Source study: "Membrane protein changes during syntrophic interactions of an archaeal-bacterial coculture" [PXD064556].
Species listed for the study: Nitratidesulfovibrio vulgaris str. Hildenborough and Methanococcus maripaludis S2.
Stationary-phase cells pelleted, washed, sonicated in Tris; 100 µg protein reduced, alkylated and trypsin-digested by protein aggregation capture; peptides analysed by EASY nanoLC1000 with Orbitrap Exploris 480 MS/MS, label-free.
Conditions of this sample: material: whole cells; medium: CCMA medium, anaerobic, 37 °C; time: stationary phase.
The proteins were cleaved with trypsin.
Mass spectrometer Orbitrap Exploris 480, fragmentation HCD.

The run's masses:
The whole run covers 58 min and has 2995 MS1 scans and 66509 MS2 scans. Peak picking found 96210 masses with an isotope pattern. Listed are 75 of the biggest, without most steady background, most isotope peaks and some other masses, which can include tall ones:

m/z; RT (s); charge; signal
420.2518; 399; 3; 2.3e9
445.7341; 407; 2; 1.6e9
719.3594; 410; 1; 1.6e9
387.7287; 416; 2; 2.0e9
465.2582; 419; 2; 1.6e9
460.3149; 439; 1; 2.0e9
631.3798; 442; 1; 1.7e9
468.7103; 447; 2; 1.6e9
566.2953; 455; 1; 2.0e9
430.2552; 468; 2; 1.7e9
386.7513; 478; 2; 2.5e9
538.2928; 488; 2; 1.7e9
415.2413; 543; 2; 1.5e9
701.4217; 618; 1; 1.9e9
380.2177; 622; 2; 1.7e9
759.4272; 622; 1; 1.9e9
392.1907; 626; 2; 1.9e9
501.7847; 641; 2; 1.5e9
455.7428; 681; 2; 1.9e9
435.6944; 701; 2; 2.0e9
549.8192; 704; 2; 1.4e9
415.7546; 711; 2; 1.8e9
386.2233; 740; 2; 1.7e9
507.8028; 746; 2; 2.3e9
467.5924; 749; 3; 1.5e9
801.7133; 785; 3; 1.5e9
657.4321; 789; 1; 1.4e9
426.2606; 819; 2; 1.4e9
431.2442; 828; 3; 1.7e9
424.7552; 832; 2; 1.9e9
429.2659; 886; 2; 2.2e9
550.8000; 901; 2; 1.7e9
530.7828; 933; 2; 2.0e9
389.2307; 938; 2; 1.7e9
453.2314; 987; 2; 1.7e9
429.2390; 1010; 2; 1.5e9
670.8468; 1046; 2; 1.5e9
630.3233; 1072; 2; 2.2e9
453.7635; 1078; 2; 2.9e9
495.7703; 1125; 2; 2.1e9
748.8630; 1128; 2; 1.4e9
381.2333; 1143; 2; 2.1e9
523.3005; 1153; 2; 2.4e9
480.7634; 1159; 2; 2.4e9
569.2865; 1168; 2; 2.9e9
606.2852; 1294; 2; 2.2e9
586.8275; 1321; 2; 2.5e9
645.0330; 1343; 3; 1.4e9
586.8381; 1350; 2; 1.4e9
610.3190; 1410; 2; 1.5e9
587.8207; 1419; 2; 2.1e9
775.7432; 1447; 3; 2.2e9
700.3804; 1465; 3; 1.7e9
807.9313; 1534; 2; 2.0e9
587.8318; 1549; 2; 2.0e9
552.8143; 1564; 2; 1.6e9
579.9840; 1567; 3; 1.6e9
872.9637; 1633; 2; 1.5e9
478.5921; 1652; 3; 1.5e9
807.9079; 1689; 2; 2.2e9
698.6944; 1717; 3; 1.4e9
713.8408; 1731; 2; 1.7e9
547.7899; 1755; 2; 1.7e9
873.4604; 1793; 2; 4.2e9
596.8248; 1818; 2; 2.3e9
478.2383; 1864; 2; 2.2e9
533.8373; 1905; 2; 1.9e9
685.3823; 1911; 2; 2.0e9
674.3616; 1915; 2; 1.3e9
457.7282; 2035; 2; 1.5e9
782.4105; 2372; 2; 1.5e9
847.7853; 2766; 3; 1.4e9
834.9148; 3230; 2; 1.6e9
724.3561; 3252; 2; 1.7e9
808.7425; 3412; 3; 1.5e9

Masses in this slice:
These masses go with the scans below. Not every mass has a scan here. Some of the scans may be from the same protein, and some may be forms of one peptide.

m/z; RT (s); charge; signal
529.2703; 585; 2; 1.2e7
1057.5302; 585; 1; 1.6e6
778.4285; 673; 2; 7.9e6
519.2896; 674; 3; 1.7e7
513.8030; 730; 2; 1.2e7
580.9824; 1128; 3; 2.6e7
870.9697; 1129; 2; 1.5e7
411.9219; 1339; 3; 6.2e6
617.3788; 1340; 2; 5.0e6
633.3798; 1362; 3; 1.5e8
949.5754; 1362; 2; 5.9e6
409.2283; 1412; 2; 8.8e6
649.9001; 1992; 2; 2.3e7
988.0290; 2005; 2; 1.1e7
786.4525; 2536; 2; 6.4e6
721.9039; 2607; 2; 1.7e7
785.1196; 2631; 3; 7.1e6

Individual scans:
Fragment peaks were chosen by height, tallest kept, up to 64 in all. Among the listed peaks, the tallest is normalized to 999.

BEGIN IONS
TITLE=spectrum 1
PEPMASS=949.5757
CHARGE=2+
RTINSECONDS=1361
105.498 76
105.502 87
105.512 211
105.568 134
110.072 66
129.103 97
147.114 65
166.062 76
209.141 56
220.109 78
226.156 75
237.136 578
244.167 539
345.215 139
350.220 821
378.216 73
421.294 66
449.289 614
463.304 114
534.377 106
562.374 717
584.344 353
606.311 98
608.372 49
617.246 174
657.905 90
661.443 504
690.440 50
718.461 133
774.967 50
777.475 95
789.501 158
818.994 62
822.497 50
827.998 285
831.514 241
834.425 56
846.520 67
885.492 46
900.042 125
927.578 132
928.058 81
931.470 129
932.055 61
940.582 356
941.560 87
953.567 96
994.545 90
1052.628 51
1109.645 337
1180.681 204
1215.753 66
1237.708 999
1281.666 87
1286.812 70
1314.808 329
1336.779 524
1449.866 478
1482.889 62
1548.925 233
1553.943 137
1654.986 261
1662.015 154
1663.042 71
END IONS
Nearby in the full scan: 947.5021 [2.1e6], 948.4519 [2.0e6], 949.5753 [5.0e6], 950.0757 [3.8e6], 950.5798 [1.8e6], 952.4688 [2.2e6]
Match: VHLVLVGAGVNRVPAATPK, probability 99%
Source protein: Conserved domain protein (DVU_0354, Q72F60, Nitratidesulfovibrio vulgaris)
Peaks accounted for:
110.072 → Imm-H
129.103 → y1-H2O
147.114 → y1
209.141 → a2
226.156 → y2-H2O
237.136 → b2
244.167 → y2
345.215 → y3
350.220 → b3
421.294 → a4
449.289 → b4
463.304 → int. HLVL
534.377 → a5
562.374 → b5
584.344 → y6
608.372 → b12++
657.905 → b13++
661.443 → b6
718.461 → b7
774.967 → y16++
777.475 → b16++
789.501 → b8
818.994 → b17-H2O++
827.998 → b17++
831.514 → y17++
846.520 → b9
900.042 → y18++
927.578 → b10-H2O
953.567 → y9
1052.628 → y10
1109.645 → y11
1180.681 → y12
1237.708 → y13
1286.812 → a13
1314.808 → b13
1336.779 → y14
1449.866 → y15
1482.889 → b15
1548.925 → y16
1553.943 → b16
1654.986 → b17
1662.015 → y17

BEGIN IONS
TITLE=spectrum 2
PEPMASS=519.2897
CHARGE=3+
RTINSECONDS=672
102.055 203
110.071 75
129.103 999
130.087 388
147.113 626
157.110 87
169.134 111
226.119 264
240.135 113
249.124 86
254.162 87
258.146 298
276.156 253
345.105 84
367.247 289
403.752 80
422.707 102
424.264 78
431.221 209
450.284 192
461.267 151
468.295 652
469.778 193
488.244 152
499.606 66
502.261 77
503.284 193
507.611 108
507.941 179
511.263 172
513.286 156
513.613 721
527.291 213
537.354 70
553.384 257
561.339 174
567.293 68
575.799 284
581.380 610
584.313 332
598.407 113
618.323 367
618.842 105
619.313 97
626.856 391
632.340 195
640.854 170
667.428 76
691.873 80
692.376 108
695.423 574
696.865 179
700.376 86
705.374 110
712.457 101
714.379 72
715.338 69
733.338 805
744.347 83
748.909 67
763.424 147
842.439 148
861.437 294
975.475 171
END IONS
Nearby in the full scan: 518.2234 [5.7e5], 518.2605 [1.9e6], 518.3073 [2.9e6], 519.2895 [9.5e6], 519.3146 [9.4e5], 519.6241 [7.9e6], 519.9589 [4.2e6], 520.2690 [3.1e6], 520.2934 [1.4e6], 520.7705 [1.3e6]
Match: RPITLNKDDNIEK, probability 99%
Source protein: CBS domain-containing protein (MMP0278, Q6M0J2, Methanococcus maripaludis)
Peaks accounted for:
102.055 → Imm-E
129.103 → y1-H2O
130.087 → y1-NH3
147.113 → y1
254.162 → b2
258.146 → y2-H2O
276.156 → y2
345.105 → int. DDN
367.247 → b3
403.752 → b7-NH3++
422.707 → y7-NH3++
431.221 → y7++
450.284 → b4-H2O
461.267 → b8-NH3++
468.295 → b4
469.778 → b8++
488.244 → y8++
503.284 → y4
513.286 → prec-H2O+++
513.613 → prec-NH3+++
527.291 → b9++
553.384 → a5
575.799 → b10-NH3++
581.380 → b5
584.313 → b10++
632.340 → b11-NH3++
640.854 → b11++
667.428 → a6
691.873 → y12-NH3++
692.376 → y12-NH3++ isotope
695.423 → b6
696.865 → b12-NH3++
700.376 → y12++
705.374 → b12++
733.338 → y6
861.437 → y7
975.475 → y8

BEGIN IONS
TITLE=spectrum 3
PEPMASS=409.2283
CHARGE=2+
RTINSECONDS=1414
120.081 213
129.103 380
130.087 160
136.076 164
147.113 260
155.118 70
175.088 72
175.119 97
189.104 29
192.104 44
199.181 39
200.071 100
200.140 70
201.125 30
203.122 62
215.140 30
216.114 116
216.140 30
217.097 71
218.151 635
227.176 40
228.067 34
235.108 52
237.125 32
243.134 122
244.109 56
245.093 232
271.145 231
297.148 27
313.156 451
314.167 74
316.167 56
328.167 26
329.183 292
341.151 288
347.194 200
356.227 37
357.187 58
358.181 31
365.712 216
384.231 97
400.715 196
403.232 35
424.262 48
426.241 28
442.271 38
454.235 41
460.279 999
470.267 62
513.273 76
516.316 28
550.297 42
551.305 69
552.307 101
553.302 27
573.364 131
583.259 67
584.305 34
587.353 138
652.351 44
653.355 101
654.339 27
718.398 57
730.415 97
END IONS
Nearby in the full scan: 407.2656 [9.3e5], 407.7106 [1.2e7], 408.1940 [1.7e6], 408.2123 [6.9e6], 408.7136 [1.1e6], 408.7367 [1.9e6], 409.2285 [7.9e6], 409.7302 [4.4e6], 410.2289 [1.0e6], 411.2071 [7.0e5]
Match: [Acetyl]-MALIEAK, probability 90%
Source protein: a variant or close relative of ABC transporter:ATPase subunit (MMP0635, Q6LZJ2, Methanococcus maripaludis)
Peaks accounted for:
129.103 → y1-H2O
130.087 → y1-NH3
147.113 → y1
199.181 → int. LI-CO
200.140 → y2-H2O
201.125 → y2-NH3
215.140 → int. IE-CO
218.151 → y2
227.176 → int. LI
243.134 → int. IE
329.183 → y3-H2O
347.194 → y3
358.181 → b3
400.715 → prec-NH3++
442.271 → y4-H2O
460.279 → y4
573.364 → y5

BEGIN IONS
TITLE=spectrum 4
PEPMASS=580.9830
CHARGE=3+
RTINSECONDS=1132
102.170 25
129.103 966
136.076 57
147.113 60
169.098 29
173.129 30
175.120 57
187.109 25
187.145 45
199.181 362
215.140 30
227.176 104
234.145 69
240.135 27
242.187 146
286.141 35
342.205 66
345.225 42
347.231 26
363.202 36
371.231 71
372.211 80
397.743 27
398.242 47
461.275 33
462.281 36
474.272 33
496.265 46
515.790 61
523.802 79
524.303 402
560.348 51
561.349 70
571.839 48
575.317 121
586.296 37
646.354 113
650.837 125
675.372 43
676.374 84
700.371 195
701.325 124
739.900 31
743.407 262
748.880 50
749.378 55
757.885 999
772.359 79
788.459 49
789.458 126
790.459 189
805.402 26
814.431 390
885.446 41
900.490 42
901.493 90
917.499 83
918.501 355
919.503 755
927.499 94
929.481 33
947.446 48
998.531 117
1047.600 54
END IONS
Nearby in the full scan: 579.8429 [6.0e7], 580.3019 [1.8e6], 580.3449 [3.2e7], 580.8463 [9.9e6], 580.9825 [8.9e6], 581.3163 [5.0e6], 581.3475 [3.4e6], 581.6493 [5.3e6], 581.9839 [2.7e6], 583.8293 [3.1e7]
Match: LLDVSRQDAPATEVAR, probability 99%
Source protein: Conserved domain protein (DVU_0354, Q72F60, Nitratidesulfovibrio vulgaris)
Peaks accounted for:
169.098 → int. AP
175.120 → y1
187.109 → int. VS
199.181 → a2
227.176 → b2
240.135 → int. APA
342.205 → b3
345.225 → y3
363.202 → y7-H2O++
372.211 → y7++
474.272 → y4
575.317 → y5
646.354 → y6
650.837 → y12++
700.371 → y13++
743.407 → y7
748.880 → y14-H2O++
749.378 → y14-NH3++
757.885 → y14++
927.499 → b8
929.481 → y9
998.531 → b9
Further peaks fit a co-eluting peptide: LKELDVNLSK/2 at m/z 579.84, with y1 147.113, y2 234.145, b2 242.187, y3 347.231, b3 371.231, y4 461.275, y6 675.372, y7 788.459, y8 917.499

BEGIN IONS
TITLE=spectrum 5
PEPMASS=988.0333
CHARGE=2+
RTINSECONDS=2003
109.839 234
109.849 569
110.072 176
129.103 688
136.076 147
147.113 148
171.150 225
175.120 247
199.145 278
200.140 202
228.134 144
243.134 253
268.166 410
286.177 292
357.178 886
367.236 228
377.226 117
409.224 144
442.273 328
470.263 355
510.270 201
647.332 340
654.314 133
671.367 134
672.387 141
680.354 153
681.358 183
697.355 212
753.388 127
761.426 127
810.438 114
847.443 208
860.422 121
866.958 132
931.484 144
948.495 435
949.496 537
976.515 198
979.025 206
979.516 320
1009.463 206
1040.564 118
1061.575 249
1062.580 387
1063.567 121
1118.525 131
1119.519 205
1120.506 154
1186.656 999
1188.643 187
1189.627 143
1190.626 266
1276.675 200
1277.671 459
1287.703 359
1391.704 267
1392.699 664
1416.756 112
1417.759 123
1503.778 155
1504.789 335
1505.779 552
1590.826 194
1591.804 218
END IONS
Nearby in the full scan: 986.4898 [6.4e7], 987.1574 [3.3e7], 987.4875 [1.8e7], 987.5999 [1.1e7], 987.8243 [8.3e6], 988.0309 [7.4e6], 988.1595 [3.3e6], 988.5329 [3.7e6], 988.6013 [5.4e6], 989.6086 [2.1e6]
Match: VVSVSSETPITNAAEIMVK, probability 99%
Source protein: CBS domain-containing protein (MMP0278, Q6M0J2, Methanococcus maripaludis)
Peaks accounted for:
129.103 → y1-H2O
147.113 → y1
171.150 → a2
199.145 → b2
268.166 → b3-H2O
286.177 → b3
367.236 → b4-H2O
377.226 → y3
761.426 → y7
976.515 → y9
979.025 → prec-H2O++
979.516 → prec-NH3++
1186.656 → y11
1287.703 → y12
1416.756 → y13
1417.759 → y13 isotope
1503.778 → y14

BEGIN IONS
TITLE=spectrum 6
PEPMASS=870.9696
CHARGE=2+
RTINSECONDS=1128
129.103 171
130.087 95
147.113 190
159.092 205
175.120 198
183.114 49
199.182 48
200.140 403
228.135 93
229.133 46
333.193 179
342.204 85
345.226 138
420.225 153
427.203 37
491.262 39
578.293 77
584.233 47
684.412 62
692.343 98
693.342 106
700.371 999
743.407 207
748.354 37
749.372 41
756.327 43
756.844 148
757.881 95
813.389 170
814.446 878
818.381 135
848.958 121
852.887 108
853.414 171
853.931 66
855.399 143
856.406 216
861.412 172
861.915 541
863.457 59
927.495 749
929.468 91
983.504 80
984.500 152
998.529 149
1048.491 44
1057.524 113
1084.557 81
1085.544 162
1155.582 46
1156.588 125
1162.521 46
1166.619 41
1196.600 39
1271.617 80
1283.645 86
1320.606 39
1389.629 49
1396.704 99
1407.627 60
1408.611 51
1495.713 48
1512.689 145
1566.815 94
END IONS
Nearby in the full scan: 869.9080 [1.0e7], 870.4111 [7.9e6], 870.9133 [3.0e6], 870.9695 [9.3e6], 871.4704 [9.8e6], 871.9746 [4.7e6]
The same neutral mass as scan 4, in a different charge state and at about the same time. Recurring here: that scan's b8, b9, y1, y3, y7, y9, y13++ and y14++.
Match: LLDVSRQDAPATEVAR, probability 99%
Source protein: Conserved domain protein (DVU_0354, Q72F60, Nitratidesulfovibrio vulgaris)
Peaks accounted for:
175.120 → y1
199.182 → a2
229.133 → y2-NH3
342.204 → b3
345.226 → y3
684.412 → b6
700.371 → y13++
743.407 → y7
749.372 → y14-NH3++
757.881 → y14++
814.446 → y8
927.495 → b8
929.468 → y9
998.529 → b9
1057.524 → y10
1166.619 → b11
1196.600 → y11-NH3
1283.645 → y12-NH3
1396.704 → b13
1566.815 → b15

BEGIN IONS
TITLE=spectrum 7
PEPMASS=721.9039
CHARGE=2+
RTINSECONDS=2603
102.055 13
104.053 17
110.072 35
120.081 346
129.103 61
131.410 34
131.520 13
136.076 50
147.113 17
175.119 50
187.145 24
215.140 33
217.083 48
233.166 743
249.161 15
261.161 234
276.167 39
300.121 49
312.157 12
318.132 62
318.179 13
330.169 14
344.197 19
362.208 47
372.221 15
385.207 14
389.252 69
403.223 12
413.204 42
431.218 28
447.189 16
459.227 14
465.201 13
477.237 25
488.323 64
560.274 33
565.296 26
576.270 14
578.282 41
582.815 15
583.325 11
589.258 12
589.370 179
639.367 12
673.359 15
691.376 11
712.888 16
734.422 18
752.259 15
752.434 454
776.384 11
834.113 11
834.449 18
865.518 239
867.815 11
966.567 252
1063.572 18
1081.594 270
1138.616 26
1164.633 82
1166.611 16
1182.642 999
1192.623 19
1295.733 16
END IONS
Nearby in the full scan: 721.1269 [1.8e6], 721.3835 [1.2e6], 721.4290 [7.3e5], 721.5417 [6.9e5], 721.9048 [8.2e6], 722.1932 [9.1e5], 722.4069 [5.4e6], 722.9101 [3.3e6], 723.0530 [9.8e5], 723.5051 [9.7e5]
Match: FITDTLYTVLTR, probability 99%
Source protein: Conserved domain protein (DVU_0354, Q72F60, Nitratidesulfovibrio vulgaris)
Peaks accounted for:
120.081 → Imm-F
136.076 → Imm-Y
175.119 → y1
187.145 → int. IT-CO
215.140 → int. IT
217.083 → int. TD
233.166 → a2
261.161 → b2
276.167 → y2
300.121 → int. TDT-H2O
312.157 → int. ITD-H2O
318.132 → int. TDT
330.169 → int. ITD
344.197 → b3-H2O
362.208 → b3
389.252 → y3
431.218 → int. ITDT
459.227 → b4-H2O
477.237 → b4
488.323 → y4
560.274 → b5-H2O
578.282 → b5
582.815 → y10-H2O++
589.370 → y5
639.367 → y11-H2O++
673.359 → b6-H2O
691.376 → b6
734.422 → y6-H2O
752.434 → y6
865.518 → y7
966.567 → y8
1081.594 → y9
1164.633 → y10-H2O
1182.642 → y10
1295.733 → y11

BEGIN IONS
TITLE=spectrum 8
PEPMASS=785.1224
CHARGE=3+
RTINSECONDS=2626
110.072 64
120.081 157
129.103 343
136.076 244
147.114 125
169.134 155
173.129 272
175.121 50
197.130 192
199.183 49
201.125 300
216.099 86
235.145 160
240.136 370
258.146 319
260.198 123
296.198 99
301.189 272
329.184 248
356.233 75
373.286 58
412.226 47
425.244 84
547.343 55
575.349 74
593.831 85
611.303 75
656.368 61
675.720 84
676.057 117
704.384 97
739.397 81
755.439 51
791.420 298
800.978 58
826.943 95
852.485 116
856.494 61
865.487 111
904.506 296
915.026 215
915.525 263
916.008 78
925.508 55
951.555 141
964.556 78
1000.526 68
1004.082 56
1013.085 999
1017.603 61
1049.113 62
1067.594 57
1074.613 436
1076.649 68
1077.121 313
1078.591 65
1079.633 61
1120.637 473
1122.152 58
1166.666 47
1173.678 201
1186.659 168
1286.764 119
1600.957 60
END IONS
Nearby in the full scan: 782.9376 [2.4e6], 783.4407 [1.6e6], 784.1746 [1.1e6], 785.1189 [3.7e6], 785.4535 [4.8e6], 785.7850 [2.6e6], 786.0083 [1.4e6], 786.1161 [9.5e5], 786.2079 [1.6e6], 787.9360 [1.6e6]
Match: ISGAPVVEGEKLVGILSESDIIK, probability 65%; ISGAPVVEGEKLVGLLSESDIIK, probability 25%
The I/L forms fit the peaks equally well.
Source protein: CBS domain-containing protein (MMP0278, Q6M0J2, Methanococcus maripaludis)
Peaks accounted for (first sequence):
129.103 → y1-H2O
147.114 → y1
169.134 → int. PV-CO
173.129 → a2
197.130 → int. PV
201.125 → b2
216.099 → int. SGA
240.136 → b3-H2O
258.146 → b3
260.198 → y2
296.198 → int. PVV
301.189 → a4
329.184 → b4
373.286 → y3
425.244 → int. PVVE
575.349 → y5
704.384 → y6
791.420 → y7
800.978 → y15++
856.494 → y16-H2O++
865.487 → y16++
904.506 → y8
915.026 → y17++
915.525 → y17++ isotope
964.556 → y18++
1004.082 → y19-H2O++
1013.085 → y19++
1017.603 → y9
1067.594 → b11
1074.613 → y10
1077.121 → y21++
1120.637 → y22++
1173.678 → y11
1286.764 → y12

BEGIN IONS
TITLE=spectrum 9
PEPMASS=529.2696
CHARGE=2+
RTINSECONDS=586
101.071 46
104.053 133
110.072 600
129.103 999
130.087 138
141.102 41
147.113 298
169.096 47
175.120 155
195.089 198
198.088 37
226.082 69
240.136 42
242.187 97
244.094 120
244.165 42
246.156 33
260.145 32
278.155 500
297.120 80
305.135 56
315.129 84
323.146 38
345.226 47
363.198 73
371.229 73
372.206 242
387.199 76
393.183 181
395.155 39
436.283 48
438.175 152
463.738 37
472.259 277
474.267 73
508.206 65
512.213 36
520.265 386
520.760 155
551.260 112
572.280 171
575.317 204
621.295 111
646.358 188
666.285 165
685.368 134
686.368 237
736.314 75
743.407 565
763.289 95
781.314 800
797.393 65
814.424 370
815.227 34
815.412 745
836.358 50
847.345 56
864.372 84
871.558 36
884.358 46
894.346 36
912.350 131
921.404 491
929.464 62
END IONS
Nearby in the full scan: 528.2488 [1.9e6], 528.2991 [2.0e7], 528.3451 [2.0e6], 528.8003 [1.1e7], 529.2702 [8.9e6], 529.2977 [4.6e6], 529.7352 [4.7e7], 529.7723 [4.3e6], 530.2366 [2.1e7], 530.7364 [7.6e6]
Relative to scan 6, this peptide measures about 683.40 Da lighter. Recurring here: scan 6's y1, y3, y7 and y9. Moved by the same mass: that scan's b8 to 244.094 (b2 here), b9 to 315.129 (b3 here).
Match: QDAPATEVAR, probability 99%
Source protein: Conserved domain protein (DVU_0354, Q72F60, Nitratidesulfovibrio vulgaris)
Peaks accounted for:
101.071 → a1
175.120 → y1
226.082 → b2-H2O
240.136 → int. APA
244.094 → b2
246.156 → y2
297.120 → b3-H2O
315.129 → b3
345.226 → y3
363.198 → y7-H2O++
372.206 → y7++
395.155 → b4-NH3
474.267 → y4
520.265 → prec-H2O++
520.760 → prec-NH3++
575.317 → y5
646.358 → y6
743.407 → y7
929.464 → y9
Further peaks fit a co-eluting peptide: HGQDLDDMK/2 at m/z 529.74, with y1 147.113, b2 195.089, y2 278.155, b3 323.146, y3 393.183, b4 438.175, y4 508.206, b5 551.260, y5 621.295, b6 666.285, b7 781.314, b8 912.350, y8 921.404

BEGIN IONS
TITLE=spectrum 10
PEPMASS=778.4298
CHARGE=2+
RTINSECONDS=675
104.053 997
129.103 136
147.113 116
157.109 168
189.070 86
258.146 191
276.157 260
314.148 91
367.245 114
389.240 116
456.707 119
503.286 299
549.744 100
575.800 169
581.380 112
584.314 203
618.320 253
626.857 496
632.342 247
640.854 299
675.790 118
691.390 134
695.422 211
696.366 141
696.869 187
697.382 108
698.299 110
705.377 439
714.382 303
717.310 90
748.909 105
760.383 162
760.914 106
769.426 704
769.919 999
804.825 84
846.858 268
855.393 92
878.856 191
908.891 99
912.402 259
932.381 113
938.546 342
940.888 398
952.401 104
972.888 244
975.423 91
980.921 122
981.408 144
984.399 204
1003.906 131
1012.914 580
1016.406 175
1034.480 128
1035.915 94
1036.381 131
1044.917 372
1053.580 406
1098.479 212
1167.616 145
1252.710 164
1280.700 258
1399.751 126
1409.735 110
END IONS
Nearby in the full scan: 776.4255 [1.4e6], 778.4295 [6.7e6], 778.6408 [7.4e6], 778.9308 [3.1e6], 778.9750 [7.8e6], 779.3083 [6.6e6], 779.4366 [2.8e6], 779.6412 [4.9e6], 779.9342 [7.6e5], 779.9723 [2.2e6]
Same neutral mass as scan 2, at another charge and at about the same time. Shared peaks include that scan's b5, b6, b10++, b11++, b12++, y1, y2 and y4.
Match: RPITLNKDDNIEK, probability 99%
Source protein: CBS domain-containing protein (MMP0278, Q6M0J2, Methanococcus maripaludis)
Peaks accounted for:
129.103 → y1-H2O
147.113 → y1
258.146 → y2-H2O
276.157 → y2
367.245 → b3
389.240 → y3
503.286 → y4
575.800 → b10-NH3++
581.380 → b5
584.314 → b10++
632.342 → b11-NH3++
640.854 → b11++
695.422 → b6
696.366 → b12-H2O++
696.869 → b12-NH3++
705.377 → b12++
769.426 → prec-H2O++
769.919 → prec-NH3++
938.546 → b8
1053.580 → b9
1167.616 → b10
1252.710 → a11
1280.700 → b11
1399.751 → y12
1409.735 → b12

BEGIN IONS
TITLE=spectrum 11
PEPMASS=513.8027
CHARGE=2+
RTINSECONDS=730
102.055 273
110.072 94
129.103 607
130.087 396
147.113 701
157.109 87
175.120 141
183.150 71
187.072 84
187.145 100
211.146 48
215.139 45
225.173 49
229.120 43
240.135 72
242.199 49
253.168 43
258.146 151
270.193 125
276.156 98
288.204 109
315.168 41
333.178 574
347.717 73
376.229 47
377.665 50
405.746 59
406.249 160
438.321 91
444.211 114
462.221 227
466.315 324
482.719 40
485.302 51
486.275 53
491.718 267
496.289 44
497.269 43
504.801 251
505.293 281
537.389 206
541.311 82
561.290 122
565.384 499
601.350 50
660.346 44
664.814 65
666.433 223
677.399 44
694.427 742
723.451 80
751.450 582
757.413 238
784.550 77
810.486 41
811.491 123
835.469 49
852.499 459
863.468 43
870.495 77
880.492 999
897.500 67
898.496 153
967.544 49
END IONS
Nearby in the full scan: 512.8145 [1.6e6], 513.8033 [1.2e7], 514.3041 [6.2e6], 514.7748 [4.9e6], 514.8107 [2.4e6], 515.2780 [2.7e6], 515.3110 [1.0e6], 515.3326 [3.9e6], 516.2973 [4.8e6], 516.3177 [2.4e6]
Match: RLPVVEGEK, probability 99%
Source protein: CBS domain-containing protein (MMP0278, Q6M0J2, Methanococcus maripaludis)
Peaks accounted for:
102.055 → Imm-E
129.103 → y1-H2O
130.087 → y1-NH3
147.113 → y1
183.150 → int. LP-CO
187.072 → int. EG
211.146 → int. LP
229.120 → int. VE
242.199 → a2
253.168 → b2-NH3
258.146 → y2-H2O
270.193 → b2
276.156 → y2
315.168 → y3-H2O
333.178 → y3
347.717 → b6++
376.229 → b7++
438.321 → a4
444.211 → y4-H2O
462.221 → y4
466.315 → b4
504.801 → prec-H2O++
505.293 → prec-NH3++
537.389 → a5
561.290 → y5
565.384 → b5
666.433 → a6
677.399 → b6-NH3
694.427 → b6
723.451 → a7
751.450 → b7
757.413 → y7
852.499 → a8
863.468 → b8-NH3
870.495 → y8
880.492 → b8

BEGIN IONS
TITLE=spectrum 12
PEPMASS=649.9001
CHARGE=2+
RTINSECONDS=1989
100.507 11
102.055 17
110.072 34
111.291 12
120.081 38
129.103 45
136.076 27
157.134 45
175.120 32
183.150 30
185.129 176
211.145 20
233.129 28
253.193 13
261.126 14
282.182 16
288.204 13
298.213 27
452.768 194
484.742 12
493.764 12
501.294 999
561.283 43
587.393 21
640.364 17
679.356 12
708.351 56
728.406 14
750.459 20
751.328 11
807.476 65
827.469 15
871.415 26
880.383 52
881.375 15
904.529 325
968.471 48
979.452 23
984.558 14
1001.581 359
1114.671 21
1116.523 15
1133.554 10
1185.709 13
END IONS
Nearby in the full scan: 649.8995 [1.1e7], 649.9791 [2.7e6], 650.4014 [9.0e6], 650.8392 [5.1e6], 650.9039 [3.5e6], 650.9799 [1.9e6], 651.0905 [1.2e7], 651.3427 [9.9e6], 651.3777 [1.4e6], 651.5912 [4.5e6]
Match: IALPPGYTLVVR, probability 99%
Source protein: Conserved domain protein (DVU_0354, Q72F60, Nitratidesulfovibrio vulgaris)
Peaks accounted for:
136.076 → Imm-Y
157.134 → a2
175.120 → y1
183.150 → int. LP-CO
185.129 → b2
211.145 → int. LP
282.182 → int. ALP
298.213 → b3
452.768 → y8++
501.294 → y9++
587.393 → y5
750.459 → y6
807.476 → y7
904.529 → y8
984.558 → y9-NH3
1001.581 → y9
1114.671 → y10
1185.709 → y11

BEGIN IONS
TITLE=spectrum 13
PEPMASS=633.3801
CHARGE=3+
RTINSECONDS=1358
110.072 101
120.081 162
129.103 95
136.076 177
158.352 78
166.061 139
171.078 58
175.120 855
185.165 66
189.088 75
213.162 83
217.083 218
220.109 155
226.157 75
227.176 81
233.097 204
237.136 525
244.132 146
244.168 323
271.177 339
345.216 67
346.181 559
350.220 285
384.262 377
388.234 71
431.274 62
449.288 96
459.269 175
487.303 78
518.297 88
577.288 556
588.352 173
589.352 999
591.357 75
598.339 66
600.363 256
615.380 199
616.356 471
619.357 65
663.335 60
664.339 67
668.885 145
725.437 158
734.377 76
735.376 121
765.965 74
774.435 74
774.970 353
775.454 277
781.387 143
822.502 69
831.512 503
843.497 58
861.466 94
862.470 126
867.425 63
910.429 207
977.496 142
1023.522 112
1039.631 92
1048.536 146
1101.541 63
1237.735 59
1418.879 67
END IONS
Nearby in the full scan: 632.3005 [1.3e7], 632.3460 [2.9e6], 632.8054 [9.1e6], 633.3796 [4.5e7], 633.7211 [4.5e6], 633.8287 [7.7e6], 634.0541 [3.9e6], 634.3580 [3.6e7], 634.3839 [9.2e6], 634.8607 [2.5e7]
Same neutral mass as scan 1, in a different charge state and at about the same time. Recurring here: scan 1's b2, b3, b4, y2, y3, y16++ and y17++.
Match: VHLVLVGAGVNRVPAATPK, probability 90%
Source protein: Conserved domain protein (DVU_0354, Q72F60, Nitratidesulfovibrio vulgaris)
Peaks accounted for:
110.072 → Imm-H
129.103 → y1-H2O
226.157 → y2-H2O
237.136 → b2
244.132 → int. AAT
244.168 → y2
345.216 → y3
350.220 → b3
431.274 → b4-H2O
449.288 → b4
518.297 → y10-NH3++
600.363 → y18+++
619.357 → y13++
668.885 → y14++
725.437 → y15++
765.965 → y16-H2O++
774.970 → y16++
822.502 → y17-H2O++
831.512 → y17++

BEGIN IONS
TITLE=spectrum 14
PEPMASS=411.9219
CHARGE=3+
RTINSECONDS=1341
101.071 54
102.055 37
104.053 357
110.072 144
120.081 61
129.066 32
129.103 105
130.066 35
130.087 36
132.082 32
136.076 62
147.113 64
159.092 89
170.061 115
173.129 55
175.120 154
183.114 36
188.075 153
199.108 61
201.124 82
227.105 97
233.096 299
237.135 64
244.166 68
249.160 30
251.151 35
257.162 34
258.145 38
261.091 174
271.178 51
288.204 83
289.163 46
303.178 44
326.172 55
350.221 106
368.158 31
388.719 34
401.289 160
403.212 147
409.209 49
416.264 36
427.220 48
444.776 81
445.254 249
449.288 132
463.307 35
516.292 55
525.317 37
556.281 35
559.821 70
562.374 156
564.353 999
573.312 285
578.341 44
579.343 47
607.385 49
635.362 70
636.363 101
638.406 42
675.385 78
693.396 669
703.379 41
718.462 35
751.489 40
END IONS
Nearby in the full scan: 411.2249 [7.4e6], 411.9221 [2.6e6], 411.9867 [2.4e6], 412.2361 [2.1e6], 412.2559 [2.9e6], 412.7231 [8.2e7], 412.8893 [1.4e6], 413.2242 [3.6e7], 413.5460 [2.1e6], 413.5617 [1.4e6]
Relative to scan 13, this peptide measures about 664.37 Da lighter. Recurring here: scan 13's b2, b3 and b4.
Match: VHLVLVGAGVNR, probability 99%
Source protein: Conserved domain protein (DVU_0354, Q72F60, Nitratidesulfovibrio vulgaris)
Peaks accounted for:
110.072 → Imm-H
175.120 → y1
237.135 → b2
289.163 → y2
350.221 → b3
445.254 → y4
449.288 → b4
463.307 → int. HLVL
516.292 → y5
556.281 → y6-NH3
562.374 → b5
573.312 → y6
718.462 → b7
Further peaks fit a co-eluting peptide: PEVTVTEHLLLHQK/4 at m/z 411.74, with y1 147.113, b2 227.105, b3 326.172, b4 427.220, y4 525.317, y6 751.489

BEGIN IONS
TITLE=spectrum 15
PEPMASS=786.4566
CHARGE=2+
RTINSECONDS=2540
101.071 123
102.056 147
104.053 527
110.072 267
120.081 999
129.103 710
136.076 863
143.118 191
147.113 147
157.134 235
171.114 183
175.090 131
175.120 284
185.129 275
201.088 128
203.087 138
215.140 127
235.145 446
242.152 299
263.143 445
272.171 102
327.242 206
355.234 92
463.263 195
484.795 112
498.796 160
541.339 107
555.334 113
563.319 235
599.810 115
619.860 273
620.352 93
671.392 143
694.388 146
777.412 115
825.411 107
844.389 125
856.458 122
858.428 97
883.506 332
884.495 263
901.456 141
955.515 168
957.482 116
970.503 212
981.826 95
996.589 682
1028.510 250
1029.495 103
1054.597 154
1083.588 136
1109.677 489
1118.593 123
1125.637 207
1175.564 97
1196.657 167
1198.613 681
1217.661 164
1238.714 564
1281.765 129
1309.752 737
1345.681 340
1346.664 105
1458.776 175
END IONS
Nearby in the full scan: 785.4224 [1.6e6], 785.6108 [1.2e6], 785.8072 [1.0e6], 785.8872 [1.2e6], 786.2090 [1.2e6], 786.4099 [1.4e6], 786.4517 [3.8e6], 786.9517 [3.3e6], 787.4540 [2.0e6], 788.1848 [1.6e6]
Match: LAGIVTRGDLIEAMI, probability 90%
Source protein: CBS domain-containing protein (MMP0278, Q6M0J2, Methanococcus maripaludis)
Peaks accounted for:
102.056 → Imm-E
104.053 → Imm-M
157.134 → a2
185.129 → b2
242.152 → b3
263.143 → y2
327.242 → a4
355.234 → b4
498.796 → b10++
555.334 → b11++
619.860 → b12++
671.392 → y6-H2O
694.388 → y13++
883.506 → b9
996.589 → b10
1109.677 → b11
1118.593 → y10
1217.661 → y11
1238.714 → b12
1281.765 → a13
1309.752 → b13

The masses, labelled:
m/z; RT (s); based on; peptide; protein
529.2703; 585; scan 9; QDAPATEVAR; Conserved domain protein (Q72F60)
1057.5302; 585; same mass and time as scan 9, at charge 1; QDAPATEVAR; Conserved domain protein (Q72F60)
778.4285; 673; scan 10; RPITLNKDDNIEK; CBS domain-containing protein (Q6M0J2)
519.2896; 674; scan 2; RPITLNKDDNIEK; CBS domain-containing protein (Q6M0J2)
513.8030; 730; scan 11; RLPVVEGEK; CBS domain-containing protein (Q6M0J2)
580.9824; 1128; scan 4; LLDVSRQDAPATEVAR; Conserved domain protein (Q72F60)
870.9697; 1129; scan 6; LLDVSRQDAPATEVAR; Conserved domain protein (Q72F60)
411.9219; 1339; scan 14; VHLVLVGAGVNR; Conserved domain protein (Q72F60)
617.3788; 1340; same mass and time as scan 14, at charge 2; VHLVLVGAGVNR; Conserved domain protein (Q72F60)
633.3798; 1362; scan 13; VHLVLVGAGVNRVPAATPK; Conserved domain protein (Q72F60)
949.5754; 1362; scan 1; VHLVLVGAGVNRVPAATPK; Conserved domain protein (Q72F60)
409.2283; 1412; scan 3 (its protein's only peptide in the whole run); [Acetyl]-MALIEAK; a variant or close relative of ABC transporter:ATPase subunit (Q6LZJ2) (rests on one peptide)
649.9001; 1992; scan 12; IALPPGYTLVVR; Conserved domain protein (Q72F60)
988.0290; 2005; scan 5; VVSVSSETPITNAAEIMVK; CBS domain-containing protein (Q6M0J2)
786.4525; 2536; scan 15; LAGIVTRGDLIEAMI; CBS domain-containing protein (Q6M0J2)
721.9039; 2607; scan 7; FITDTLYTVLTR; Conserved domain protein (Q72F60)
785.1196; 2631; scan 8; ISGAPVVEGEKLVGILSESDIIK (I or L uncertain); CBS domain-containing protein (Q6M0J2)

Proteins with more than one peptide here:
- Scans 1, 4, 6, 7, 9, 12, 13 and 14: 6 peptides of Conserved domain protein (DVU_0354, Q72F60, Nitratidesulfovibrio vulgaris). These scans cover residues 106-133, 175-186 and 192-210 of its 352 residues.
- Scans 2, 5, 8, 10, 11 and 15: 5 peptides of CBS domain-containing protein (MMP0278, Q6M0J2, Methanococcus maripaludis). These scans cover residues 10-22, 32-54, 107-125 and 130-153 of its 153 residues.